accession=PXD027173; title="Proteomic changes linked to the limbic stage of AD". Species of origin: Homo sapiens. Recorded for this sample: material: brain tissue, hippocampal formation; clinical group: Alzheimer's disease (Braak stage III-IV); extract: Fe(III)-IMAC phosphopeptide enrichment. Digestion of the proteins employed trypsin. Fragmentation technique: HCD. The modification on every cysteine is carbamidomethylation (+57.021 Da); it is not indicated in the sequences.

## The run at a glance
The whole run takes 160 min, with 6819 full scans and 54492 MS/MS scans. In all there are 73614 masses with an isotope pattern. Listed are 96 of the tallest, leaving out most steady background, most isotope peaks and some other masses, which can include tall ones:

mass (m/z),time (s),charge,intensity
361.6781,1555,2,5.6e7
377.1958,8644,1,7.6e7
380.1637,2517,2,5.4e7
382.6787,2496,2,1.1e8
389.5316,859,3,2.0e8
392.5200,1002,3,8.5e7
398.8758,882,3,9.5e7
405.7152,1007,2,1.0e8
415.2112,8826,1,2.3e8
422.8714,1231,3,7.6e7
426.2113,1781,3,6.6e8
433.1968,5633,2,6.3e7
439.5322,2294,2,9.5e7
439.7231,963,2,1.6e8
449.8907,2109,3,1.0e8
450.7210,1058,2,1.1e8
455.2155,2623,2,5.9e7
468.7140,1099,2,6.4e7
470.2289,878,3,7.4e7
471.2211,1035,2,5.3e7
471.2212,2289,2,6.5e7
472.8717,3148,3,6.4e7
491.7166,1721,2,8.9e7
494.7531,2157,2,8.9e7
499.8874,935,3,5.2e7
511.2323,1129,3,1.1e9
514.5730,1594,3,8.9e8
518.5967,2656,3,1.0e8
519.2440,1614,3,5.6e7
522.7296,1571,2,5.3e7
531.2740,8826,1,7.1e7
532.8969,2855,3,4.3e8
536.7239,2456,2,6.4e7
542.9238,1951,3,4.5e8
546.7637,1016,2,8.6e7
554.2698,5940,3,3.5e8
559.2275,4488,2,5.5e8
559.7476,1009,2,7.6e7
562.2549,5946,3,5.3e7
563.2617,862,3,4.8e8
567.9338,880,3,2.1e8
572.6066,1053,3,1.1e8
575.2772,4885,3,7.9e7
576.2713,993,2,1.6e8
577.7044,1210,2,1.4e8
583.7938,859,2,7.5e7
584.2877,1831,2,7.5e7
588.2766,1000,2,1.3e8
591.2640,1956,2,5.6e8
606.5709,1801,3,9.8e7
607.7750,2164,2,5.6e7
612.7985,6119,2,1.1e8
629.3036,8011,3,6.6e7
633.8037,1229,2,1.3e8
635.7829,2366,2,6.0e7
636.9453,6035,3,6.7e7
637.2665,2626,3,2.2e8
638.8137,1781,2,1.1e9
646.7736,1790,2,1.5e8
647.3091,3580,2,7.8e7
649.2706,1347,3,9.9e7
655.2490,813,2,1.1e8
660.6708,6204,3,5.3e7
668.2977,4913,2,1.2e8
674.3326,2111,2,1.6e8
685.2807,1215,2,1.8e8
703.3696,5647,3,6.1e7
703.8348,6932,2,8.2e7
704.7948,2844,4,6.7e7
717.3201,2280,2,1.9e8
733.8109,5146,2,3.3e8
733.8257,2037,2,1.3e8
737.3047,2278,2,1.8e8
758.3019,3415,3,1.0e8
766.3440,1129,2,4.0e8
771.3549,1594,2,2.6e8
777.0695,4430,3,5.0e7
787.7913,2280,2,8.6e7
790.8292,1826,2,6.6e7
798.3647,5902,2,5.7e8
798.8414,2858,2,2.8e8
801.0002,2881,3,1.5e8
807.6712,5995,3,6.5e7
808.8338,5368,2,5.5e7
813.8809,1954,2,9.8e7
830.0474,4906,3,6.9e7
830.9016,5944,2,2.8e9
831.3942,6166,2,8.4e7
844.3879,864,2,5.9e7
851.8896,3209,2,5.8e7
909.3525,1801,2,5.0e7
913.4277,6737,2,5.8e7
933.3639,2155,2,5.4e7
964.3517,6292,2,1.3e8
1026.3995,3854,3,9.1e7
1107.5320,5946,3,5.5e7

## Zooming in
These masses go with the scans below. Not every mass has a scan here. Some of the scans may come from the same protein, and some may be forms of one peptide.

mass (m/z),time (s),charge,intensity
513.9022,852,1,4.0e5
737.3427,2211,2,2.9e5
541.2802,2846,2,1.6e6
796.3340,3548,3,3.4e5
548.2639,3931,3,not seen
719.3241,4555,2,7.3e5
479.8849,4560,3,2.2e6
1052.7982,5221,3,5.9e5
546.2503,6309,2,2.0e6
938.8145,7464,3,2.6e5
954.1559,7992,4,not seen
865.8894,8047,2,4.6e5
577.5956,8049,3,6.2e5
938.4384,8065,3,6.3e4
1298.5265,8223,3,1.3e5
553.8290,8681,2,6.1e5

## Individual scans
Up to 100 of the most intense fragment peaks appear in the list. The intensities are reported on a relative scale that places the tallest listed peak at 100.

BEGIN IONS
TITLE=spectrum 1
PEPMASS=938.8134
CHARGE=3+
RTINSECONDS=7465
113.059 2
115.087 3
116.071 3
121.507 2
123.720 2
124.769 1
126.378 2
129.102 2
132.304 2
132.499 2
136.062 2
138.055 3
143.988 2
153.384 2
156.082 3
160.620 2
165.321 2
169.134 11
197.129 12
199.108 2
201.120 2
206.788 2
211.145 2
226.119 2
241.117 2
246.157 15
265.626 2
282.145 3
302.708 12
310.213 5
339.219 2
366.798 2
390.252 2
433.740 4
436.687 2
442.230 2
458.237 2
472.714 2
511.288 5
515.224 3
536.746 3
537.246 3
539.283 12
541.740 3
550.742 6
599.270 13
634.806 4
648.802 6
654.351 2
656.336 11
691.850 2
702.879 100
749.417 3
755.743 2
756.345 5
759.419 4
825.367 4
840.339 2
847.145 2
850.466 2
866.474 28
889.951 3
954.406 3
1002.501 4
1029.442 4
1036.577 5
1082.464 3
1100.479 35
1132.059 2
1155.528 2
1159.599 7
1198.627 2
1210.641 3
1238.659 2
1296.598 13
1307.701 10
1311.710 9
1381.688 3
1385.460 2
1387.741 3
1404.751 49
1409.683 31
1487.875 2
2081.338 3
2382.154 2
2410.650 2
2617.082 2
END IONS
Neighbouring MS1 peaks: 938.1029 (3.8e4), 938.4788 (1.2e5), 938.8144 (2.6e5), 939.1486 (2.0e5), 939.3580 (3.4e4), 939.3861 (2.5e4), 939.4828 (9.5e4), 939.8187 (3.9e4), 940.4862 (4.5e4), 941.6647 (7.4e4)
Sequence: unassigned

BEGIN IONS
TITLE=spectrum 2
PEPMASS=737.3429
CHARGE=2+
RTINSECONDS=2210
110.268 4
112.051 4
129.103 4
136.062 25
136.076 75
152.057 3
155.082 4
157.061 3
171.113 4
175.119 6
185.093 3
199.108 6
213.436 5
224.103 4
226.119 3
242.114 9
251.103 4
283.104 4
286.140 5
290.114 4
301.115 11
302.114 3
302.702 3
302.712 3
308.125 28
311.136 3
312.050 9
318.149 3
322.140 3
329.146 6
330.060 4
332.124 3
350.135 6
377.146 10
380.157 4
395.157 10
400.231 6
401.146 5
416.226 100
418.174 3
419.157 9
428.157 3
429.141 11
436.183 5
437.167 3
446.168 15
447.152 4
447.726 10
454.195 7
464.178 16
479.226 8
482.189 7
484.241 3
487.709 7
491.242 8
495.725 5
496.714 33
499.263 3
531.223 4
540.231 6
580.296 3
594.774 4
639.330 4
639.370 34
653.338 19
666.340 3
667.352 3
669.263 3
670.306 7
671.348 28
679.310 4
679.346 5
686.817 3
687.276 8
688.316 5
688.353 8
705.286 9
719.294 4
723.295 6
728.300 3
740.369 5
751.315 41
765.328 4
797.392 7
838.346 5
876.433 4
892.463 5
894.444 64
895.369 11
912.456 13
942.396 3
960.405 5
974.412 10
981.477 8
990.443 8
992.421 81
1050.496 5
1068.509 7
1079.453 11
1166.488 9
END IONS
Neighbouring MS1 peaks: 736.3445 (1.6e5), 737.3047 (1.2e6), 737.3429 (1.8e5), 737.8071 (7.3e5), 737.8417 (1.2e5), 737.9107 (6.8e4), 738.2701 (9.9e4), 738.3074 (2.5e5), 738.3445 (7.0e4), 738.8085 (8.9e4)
Sequence: TPSPTPQPTS[Phospho]PQR
P(correct): 70%
Close rivals: TPSPTPQPT[Phospho]SPQR - 20%
Too few site-determining ions to place the modification firmly.
Ion assignments for the first candidate: 990.443 y(8), 688.353 parent-98^2, 199.108 b(2), 400.231 y(3), 175.119 y(1), 892.463 y(8)-98, 286.140 b(3), 495.725 y(8)^2, 594.774 y(10)^2, 765.328 y(6), 171.113 a(2), 667.352 y(6)-98, 484.241 b(5), 686.817 y(12)^2

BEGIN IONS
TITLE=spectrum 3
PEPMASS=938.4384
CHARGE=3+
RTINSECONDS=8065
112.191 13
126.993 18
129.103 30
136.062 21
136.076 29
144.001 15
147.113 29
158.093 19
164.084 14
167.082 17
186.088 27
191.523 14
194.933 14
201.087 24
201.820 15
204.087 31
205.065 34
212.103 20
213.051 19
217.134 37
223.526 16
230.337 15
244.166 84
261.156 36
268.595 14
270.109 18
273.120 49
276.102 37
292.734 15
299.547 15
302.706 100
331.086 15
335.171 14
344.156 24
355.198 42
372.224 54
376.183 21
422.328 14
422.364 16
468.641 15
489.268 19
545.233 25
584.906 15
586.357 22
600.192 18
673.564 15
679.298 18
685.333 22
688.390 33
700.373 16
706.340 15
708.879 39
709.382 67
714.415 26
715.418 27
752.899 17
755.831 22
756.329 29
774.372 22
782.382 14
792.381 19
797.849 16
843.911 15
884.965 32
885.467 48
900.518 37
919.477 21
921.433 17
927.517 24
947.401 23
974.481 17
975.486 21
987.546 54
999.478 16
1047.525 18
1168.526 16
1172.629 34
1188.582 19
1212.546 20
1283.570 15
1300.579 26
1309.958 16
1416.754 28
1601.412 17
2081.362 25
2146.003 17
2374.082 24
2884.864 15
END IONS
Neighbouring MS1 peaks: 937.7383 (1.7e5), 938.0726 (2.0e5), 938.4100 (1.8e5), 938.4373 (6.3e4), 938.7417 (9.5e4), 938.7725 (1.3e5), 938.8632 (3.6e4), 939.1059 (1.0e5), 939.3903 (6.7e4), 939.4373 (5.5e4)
Sequence: NASGQSWFS[Phospho]PPASPFGQSSVQTIQPK
P(correct): 95%
Ion assignments: 244.166 y(2), 709.382 y(13)^2 iso1, 987.546 y(9), 372.224 y(3), 273.120 b(3), 885.467 y(17)^2 iso1, 355.198 y(3)-17, 708.879 y(13)^2, 900.518 y(8), 1172.629 y(11), 884.965 y(17)^2, 129.103 y(1)-18, 147.113 y(1), 1416.754 y(13), 186.088 b(2), 714.415 y(6), 545.233 b(6), 344.156 ASGQ internal, 947.401 b(9)-98, 586.357 y(5), 919.477 y(18)-98^2, 1212.546 b(12)-98, 158.093 a(2)

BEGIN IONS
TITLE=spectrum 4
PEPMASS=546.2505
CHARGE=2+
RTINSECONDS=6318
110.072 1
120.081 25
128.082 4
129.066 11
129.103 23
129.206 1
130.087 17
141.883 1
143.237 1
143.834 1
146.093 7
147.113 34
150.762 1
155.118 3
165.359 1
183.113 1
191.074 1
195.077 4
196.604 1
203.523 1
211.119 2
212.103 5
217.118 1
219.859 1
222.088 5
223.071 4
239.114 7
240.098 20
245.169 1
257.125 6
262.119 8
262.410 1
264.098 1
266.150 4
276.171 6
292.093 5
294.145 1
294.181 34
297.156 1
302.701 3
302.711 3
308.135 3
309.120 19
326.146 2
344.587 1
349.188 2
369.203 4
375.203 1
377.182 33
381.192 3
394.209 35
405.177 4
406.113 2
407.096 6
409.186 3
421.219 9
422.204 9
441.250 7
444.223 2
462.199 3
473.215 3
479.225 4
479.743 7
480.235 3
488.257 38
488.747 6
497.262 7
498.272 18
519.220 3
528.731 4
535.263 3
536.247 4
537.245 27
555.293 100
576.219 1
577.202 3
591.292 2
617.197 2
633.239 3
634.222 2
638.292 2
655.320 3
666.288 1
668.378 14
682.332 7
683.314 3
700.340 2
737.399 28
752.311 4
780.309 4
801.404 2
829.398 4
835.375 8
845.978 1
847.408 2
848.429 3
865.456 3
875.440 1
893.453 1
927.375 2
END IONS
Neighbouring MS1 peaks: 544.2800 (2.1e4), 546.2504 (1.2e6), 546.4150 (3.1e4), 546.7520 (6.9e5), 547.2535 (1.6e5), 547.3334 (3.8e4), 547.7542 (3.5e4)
Sequence: QQS[Phospho]LGGFFK
P(correct): 99%
Ion assignments: 555.293 y(5), 294.181 y(2), 147.113 y(1), 737.399 y(7)-98, 537.245 parent-18^2, 120.081 Imm-F, 129.103 y(1)-18, 240.098 b(2)-17, 498.272 y(4), 130.087 y(1)-17, 668.378 y(6), 835.375 y(7), 262.119 GGF internal, 239.114 b(2)-18, 497.262 parent-98^2, 441.250 y(3), 257.125 b(2), 407.096 b(3)-17, 276.171 y(2)-18, 780.309 b(7)-18, 369.203 y(7)-98^2, 865.456 y(8)-98, 409.186 y(7)-18^2, 633.239 b(6)-18, 577.202 b(5)-17, 473.215 y(8)-18^2, 406.113 b(3)-18, 634.222 b(6)-17, 847.408 b(8)-98, 700.340 b(7)-98, 927.375 b(8)-18, 326.146 b(3)-98, 375.203 LGGF internal, 576.219 b(5)-18

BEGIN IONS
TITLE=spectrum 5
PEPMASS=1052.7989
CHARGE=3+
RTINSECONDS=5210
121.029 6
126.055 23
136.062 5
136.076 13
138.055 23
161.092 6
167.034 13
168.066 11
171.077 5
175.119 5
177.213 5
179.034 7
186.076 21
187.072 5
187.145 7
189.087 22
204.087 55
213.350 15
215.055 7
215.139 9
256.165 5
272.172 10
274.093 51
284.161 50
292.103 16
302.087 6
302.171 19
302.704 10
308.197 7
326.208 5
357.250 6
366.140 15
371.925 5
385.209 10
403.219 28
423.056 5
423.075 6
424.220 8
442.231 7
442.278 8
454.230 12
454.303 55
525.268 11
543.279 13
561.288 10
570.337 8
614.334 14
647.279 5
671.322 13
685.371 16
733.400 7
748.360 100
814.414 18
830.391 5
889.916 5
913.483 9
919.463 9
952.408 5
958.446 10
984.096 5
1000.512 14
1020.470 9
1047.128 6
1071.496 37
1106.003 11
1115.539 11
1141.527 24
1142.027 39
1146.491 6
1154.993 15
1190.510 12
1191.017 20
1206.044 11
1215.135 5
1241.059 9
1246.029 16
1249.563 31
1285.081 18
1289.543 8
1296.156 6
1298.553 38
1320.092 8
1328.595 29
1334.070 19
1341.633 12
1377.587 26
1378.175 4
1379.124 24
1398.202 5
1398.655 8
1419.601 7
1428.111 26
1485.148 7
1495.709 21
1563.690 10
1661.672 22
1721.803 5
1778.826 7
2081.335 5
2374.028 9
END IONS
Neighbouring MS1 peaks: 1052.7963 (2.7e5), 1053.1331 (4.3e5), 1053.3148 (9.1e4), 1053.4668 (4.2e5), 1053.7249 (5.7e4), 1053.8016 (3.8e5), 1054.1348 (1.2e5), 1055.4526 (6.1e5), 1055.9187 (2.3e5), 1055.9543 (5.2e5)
Sequence: TSITSASEAS[Phospho]PEHGPEPGPEDSVEACPPIK
P(correct): 99%
Ion assignments: 748.360 y(14)^2, 454.303 y(4), 284.161 b(3)-18, 1142.027 y(22)-98^2 iso1, 1298.553 y(24)^2, 1071.496 y(20)^2, 1249.563 y(24)-98^2, 1328.595 y(26)-98^2, 403.219 b(4), 1377.587 y(26)^2, 1428.111 y(27)^2, 1141.527 y(22)-98^2, 1379.124 y(27)-98^2, 189.087 b(2), 1661.672 b(16), 1495.709 y(14), 1191.017 y(22)^2 iso1, 1334.070 y(25)^2, 302.171 b(3), 814.414 y(7), 1285.081 y(25)-98^2, 685.371 y(6), 1246.029 y(23)-18^2, 1154.993 y(21)^2, 614.334 y(5), 1000.512 y(9), 671.322 y(12)^2, 543.279 b(6)-18, 1190.510 y(22)^2, 1341.633 y(12), 1115.539 y(10), 1106.003 y(21)-98^2, 1206.044 y(23)-98^2, 958.446 y(18)^2, 1563.690 b(16)-98, 561.288 b(6), 385.209 b(4)-18, 215.139 IT internal, 2374.028 b(24)-98, 913.483 y(8), 1289.543 y(24)-18^2, 1398.655 y(13), 1778.826 y(17), 187.145 IT-28 internal, 1419.601 y(27)-17^2, 308.197 PPI internal, 357.250 y(3), 1146.491 y(21)-17^2, 161.092 a(2), 1047.128 parent-17^3, 889.916 y(17)^2, 647.279 PEHGPE internal, 1721.803 y(16), 952.408 y(27)^3, 171.077 b(2)-18, 830.391 b(9)-18

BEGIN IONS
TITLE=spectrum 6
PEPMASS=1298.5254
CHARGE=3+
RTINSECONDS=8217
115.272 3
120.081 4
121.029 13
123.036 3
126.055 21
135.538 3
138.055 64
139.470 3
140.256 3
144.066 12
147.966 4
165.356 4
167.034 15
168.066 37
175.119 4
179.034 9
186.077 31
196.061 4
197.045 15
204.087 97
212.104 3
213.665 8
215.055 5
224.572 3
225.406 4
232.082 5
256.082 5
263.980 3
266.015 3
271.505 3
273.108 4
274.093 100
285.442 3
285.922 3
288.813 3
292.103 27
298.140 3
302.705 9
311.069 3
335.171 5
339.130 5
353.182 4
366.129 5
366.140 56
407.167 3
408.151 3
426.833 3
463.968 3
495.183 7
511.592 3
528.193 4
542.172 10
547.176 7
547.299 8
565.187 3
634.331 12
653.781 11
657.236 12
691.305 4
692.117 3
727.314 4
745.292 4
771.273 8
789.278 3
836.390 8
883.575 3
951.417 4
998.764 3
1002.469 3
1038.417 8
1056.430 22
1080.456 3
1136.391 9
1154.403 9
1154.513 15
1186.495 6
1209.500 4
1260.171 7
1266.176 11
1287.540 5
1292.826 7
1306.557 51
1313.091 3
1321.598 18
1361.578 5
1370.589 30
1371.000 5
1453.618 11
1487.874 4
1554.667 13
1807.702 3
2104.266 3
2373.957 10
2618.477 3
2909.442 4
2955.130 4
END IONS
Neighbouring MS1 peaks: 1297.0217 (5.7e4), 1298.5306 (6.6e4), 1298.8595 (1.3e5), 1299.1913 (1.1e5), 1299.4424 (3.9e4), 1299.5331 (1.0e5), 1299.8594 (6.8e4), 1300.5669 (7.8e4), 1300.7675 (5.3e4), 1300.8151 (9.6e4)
Sequence: DYSPGDS[Phospho]PPGTPPAS[Phospho]PPSSAWQTFPEEDSDSPQFR
P(correct): 85%
Ion assignments: 1306.557 y(11), 1370.589 y(24)^2, 1056.430 b(11)-98, 1321.598 y(24)-98^2, 1154.513 y(20)^2, 1554.667 y(13), 634.331 y(5), 1453.618 y(12), 653.781 y(11)^2, 1136.391 b(11)-18, 1154.403 b(11), 547.299 y(4), 836.390 y(7), 366.129 b(3), 1361.578 y(24)-18^2, 727.314 y(12)^2, 353.182 PPGT internal, 175.119 y(1), 951.417 y(8), 120.081 Imm-F, 1209.500 y(10), 1080.456 y(9)

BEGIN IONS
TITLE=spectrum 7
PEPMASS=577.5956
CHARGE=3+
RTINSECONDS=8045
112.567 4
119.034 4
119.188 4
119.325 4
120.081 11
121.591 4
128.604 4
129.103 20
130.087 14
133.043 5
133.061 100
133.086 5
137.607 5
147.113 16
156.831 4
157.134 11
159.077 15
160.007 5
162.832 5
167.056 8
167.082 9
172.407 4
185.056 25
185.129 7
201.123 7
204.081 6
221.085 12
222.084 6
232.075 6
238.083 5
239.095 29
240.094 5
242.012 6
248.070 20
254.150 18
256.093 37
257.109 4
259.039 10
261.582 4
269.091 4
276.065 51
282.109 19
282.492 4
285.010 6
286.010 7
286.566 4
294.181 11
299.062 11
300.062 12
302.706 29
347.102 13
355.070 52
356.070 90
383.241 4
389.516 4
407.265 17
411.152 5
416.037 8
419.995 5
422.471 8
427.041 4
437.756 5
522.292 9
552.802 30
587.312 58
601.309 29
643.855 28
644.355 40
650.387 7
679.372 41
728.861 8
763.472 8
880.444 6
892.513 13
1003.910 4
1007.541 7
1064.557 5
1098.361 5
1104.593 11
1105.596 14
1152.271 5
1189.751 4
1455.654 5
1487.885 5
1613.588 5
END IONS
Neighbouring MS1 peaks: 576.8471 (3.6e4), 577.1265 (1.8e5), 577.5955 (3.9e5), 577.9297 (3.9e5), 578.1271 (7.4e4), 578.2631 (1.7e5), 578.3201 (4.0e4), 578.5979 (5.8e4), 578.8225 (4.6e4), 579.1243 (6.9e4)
Sequence: DCALS[Phospho]PDELKDLFK
P(correct): 99%
Ion assignments: 587.312 y(10)-98^2, 276.065 b(2), 679.372 y(12)-98^2, 644.355 y(11)-98^2 iso1, 552.802 y(9)^2, 643.855 y(11)-98^2, 248.070 a(2), 129.103 y(1)-18, 407.265 y(3), 147.113 y(1), 130.087 y(1)-17, 1105.596 y(9) iso1, 892.513 y(7), 347.102 b(3), 1104.593 y(9), 120.081 Imm-F, 294.181 y(2), 522.292 y(4), 763.472 y(6), 1007.541 y(8), 650.387 y(5), 133.043 Imm-C(cam), 437.756 y(7)-18^2

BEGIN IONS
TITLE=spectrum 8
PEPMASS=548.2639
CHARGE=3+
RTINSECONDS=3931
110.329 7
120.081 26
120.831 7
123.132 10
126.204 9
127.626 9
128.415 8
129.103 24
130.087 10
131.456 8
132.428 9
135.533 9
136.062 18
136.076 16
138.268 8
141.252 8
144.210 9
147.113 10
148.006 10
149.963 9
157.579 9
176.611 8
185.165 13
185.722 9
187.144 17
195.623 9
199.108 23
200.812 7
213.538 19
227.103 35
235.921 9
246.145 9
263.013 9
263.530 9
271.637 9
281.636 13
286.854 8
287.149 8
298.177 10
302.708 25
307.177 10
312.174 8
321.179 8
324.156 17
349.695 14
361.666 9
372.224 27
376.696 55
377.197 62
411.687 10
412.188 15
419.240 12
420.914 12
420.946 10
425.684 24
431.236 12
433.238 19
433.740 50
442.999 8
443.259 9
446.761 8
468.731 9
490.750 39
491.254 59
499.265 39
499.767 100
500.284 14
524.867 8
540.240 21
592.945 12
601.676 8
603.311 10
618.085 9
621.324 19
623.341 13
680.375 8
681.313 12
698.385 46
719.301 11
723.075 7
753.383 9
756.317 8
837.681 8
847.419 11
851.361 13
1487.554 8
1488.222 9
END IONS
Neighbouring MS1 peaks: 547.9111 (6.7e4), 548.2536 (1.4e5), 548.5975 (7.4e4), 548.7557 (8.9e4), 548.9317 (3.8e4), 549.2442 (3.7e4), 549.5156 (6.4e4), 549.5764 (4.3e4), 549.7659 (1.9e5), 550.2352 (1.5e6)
Sequence: TIT[Phospho]PPEPEPTGAPQK
P(correct): 55%
Close rivals: T[Phospho]ITPPEPEPTGAPQK - 35%
Too few site-determining ions to place the modification firmly.
Ion assignments for the first candidate: 698.385 y(7), 372.224 y(3), 129.103 y(1)-18, 621.324 b(6)-98, 187.144 a(2), 500.284 y(5), 349.695 y(7)^2, 847.419 b(8)-98, 719.301 b(6), 130.087 y(1)-17, 298.177 b(3)-98, 147.113 y(1), 443.259 y(4), 680.375 y(7)-18

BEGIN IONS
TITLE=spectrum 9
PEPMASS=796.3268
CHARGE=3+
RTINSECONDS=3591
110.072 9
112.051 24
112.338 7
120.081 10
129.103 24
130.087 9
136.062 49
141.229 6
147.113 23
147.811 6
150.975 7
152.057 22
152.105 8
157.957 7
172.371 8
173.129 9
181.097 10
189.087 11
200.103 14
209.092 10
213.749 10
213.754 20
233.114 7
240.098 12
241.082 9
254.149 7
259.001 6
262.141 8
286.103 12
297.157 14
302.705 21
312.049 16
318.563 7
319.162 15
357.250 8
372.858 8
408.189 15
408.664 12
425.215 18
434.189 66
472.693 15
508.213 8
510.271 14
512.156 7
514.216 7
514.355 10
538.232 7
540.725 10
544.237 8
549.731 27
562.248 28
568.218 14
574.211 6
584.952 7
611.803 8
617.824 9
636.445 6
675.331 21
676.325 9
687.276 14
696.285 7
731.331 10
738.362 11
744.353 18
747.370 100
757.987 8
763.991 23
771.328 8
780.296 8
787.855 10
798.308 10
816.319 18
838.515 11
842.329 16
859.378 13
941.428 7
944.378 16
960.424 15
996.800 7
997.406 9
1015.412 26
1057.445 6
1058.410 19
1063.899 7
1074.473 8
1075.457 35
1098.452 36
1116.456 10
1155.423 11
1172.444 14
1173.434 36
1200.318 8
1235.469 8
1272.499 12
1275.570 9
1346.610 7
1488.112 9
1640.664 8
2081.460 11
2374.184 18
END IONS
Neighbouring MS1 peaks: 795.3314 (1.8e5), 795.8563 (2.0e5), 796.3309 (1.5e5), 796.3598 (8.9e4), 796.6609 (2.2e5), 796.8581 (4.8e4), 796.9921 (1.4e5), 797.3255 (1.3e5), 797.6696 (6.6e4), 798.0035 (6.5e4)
Sequence: EPAQCTEQATVDT[Phospho]NSLQN[Deamidated]GDK
P(correct): 90%
Ion assignments: 434.189 y(4), 1098.452 b(10)-18, 562.248 y(5), 1015.412 b(9), 129.103 y(1)-18, 147.113 y(1), 675.331 y(6), 816.319 b(7), 744.353 y(7)-18, 944.378 b(8), 408.189 b(4)-18, 319.162 y(3), 568.218 b(5)-18, 1172.444 y(10), 297.157 PAQ internal, 687.276 b(6), 859.378 y(8)-17, 1155.423 y(10)-17, 798.308 b(7)-18, 209.092 b(2)-18, 1116.456 b(10), 130.087 y(1)-17, 997.406 b(9)-18, 262.141 y(2), 1074.473 y(10)-98, 544.237 y(5)-18

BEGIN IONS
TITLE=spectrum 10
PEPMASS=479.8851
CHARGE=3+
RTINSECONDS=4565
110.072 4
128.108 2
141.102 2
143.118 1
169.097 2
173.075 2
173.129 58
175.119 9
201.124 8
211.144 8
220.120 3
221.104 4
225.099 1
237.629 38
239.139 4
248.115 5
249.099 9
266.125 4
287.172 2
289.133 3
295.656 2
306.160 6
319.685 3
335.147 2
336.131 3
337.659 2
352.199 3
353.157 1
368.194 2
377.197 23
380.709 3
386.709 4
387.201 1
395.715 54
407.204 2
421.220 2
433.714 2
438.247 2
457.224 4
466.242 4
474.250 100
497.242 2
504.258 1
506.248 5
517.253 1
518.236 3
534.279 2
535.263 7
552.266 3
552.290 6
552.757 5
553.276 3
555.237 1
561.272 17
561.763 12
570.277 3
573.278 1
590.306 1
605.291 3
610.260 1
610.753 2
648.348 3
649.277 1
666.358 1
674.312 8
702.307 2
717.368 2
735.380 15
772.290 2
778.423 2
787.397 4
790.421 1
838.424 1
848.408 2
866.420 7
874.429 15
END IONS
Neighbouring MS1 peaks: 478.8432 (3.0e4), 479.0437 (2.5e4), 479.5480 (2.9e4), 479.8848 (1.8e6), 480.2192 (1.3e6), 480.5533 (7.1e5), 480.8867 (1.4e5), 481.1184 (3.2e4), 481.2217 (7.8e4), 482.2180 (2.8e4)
Sequence: SIQHSIS[Phospho]MPAMR
P(correct): 99%
Ion assignments: 474.250 y(4), 173.129 a(2), 237.629 y(4)^2, 377.197 y(3), 735.380 b(7)-98, 874.429 y(8)-98, 175.119 y(1), 201.124 b(2), 674.312 y(6)-98, 866.420 b(8)-98, 535.263 b(5)-18, 306.160 y(2), 506.248 y(9)-98^2, 110.072 Imm-H, 466.242 b(4), 457.224 y(4)-17, 266.125 QH internal, 787.397 y(7)-98, 553.276 b(5), 605.291 y(5), 570.277 y(10)-98^2, 648.348 b(6)-18, 289.133 y(2)-17, 433.714 b(8)-98^2, 438.247 a(4), 169.097 PA internal, 368.194 b(7)-98^2, 141.102 PA-28 internal, 772.290 y(6), 337.659 y(6)-98^2, 335.147 QHS-18 internal, 610.753 y(10)-17^2, 353.157 QHS internal, 666.358 b(6), 555.237 y(9)^2, 610.260 y(10)-18^2, 225.099 HS internal

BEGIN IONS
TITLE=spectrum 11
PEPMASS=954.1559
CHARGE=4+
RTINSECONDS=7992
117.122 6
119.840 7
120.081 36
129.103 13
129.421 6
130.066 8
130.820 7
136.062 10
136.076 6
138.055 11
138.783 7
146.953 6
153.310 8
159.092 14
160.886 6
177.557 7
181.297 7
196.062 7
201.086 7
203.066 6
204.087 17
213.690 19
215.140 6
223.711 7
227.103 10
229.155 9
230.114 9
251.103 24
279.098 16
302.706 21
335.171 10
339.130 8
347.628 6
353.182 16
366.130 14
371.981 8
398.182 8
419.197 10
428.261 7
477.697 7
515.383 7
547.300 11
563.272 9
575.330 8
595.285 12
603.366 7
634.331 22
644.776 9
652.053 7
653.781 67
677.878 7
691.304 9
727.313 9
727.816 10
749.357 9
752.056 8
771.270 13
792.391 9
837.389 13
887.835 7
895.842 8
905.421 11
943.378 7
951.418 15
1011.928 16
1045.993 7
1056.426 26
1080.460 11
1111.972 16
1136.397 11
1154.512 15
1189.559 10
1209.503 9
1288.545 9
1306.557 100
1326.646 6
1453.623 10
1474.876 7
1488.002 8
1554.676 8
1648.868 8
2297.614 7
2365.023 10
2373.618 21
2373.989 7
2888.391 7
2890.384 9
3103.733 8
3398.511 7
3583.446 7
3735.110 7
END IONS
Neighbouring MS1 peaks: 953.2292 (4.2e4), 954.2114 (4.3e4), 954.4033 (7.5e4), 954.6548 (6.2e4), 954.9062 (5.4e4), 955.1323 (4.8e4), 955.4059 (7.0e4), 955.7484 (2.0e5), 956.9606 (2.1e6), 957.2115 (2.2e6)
Against scan 6, this peptide measures about 79.96 Da lighter. The peaks in common include scan 6's y(9), y(10), y(11), y(11)^2, y(12), y(12)^2, y(13) and y(20)^2.
Sequence: DYSPGDS[Phospho]PPGTPPASPPSSAWQTFPEEDSDSPQFR
P(correct): 80%
Close rivals: DYSPGDSPPGT[Phospho]PPASPPSSAWQTFPEEDSDSPQFR - 5%
Too few site-determining ions to place the modification firmly.
Ion assignments for the first candidate: 1306.557 y(11), 653.781 y(11)^2, 120.081 Imm-F, 1056.426 b(11)-98, 251.103 a(2), 634.331 y(5), 353.182 PPGT internal, 279.098 b(2), 951.418 y(8), 1154.512 y(20)^2, 366.130 b(3), 159.092 Imm-W, 547.300 y(4), 1136.397 b(11)-18, 1080.460 y(9), 227.103 PE internal, 727.816 y(12)^2 iso1, 1453.623 y(12), 1288.545 y(11)-18, 230.114 QT internal, 644.776 y(11)-18^2, 727.313 y(12)^2, 1209.503 y(10), 749.357 y(6), 1554.676 y(13), 203.066 DS internal, 136.076 Imm-Y

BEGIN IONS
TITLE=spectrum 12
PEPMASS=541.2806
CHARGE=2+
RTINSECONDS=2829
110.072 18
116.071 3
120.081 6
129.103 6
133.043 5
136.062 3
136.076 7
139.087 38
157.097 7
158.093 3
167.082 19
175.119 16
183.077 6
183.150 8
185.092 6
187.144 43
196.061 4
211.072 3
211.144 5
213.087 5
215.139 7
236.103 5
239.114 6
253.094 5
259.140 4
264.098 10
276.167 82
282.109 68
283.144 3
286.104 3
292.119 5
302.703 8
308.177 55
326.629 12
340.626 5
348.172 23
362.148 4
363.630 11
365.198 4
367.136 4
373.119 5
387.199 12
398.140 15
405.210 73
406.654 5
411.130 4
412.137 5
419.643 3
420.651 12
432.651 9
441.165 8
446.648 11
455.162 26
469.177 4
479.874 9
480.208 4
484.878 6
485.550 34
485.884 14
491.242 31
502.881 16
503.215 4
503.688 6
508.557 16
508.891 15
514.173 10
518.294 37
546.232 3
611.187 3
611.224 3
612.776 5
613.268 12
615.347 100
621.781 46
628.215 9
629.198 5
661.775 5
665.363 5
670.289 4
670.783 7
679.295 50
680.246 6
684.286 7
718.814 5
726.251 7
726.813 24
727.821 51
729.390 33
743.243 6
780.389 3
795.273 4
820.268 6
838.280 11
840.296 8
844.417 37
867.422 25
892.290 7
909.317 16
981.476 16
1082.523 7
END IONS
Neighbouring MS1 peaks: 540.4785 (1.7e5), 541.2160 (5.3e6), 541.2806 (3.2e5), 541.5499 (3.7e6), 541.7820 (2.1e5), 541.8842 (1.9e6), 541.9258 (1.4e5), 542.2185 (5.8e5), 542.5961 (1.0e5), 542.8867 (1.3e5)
Sequence: unassigned

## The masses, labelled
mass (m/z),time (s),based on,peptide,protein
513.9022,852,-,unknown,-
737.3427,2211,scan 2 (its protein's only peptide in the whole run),TPSPTPQPTS[Phospho]PQR (site uncertain),MAST4 (rests on one peptide)
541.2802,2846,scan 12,unknown,-
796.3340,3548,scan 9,EPAQCTEQATVDT[Phospho]NSLQN[Deamidated]GDK,BCAS1
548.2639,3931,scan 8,TIT[Phospho]PPEPEPTGAPQK (site uncertain),BCAS1
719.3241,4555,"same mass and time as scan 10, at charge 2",SIQHSIS[Phospho]MPAMR,TPD52 (or a close relative)
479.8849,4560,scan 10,SIQHSIS[Phospho]MPAMR,TPD52 (or a close relative)
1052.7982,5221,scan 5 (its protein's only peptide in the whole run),TSITSASEAS[Phospho]PEHGPEPGPEDSVEACPPIK,APBA2 (rests on one peptide)
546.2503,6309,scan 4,QQS[Phospho]LGGFFK,BCAS1
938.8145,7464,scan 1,unknown,-
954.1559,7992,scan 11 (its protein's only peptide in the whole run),DYSPGDS[Phospho]PPGTPPASPPSSAWQTFPEEDSDSPQFR (site uncertain),TBC1D4 (rests on one peptide)
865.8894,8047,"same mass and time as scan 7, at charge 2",DCALS[Phospho]PDELKDLFK,RHOT1
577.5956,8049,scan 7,DCALS[Phospho]PDELKDLFK,RHOT1
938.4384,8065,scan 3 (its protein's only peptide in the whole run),NASGQSWFS[Phospho]PPASPFGQSSVQTIQPK,NRSN2 (rests on one peptide)
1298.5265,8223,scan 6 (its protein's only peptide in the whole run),DYSPGDS[Phospho]PPGTPPAS[Phospho]PPSSAWQTFPEEDSDSPQFR,TBC1D4 (rests on one peptide)
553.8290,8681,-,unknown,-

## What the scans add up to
- Scans 4, 8 and 9: 3 peptides of Breast carcinoma-amplified sequence 1 (BCAS1, O75363). These scans cover residues 480-494, 521-541 and 550-558 of its 584 residues.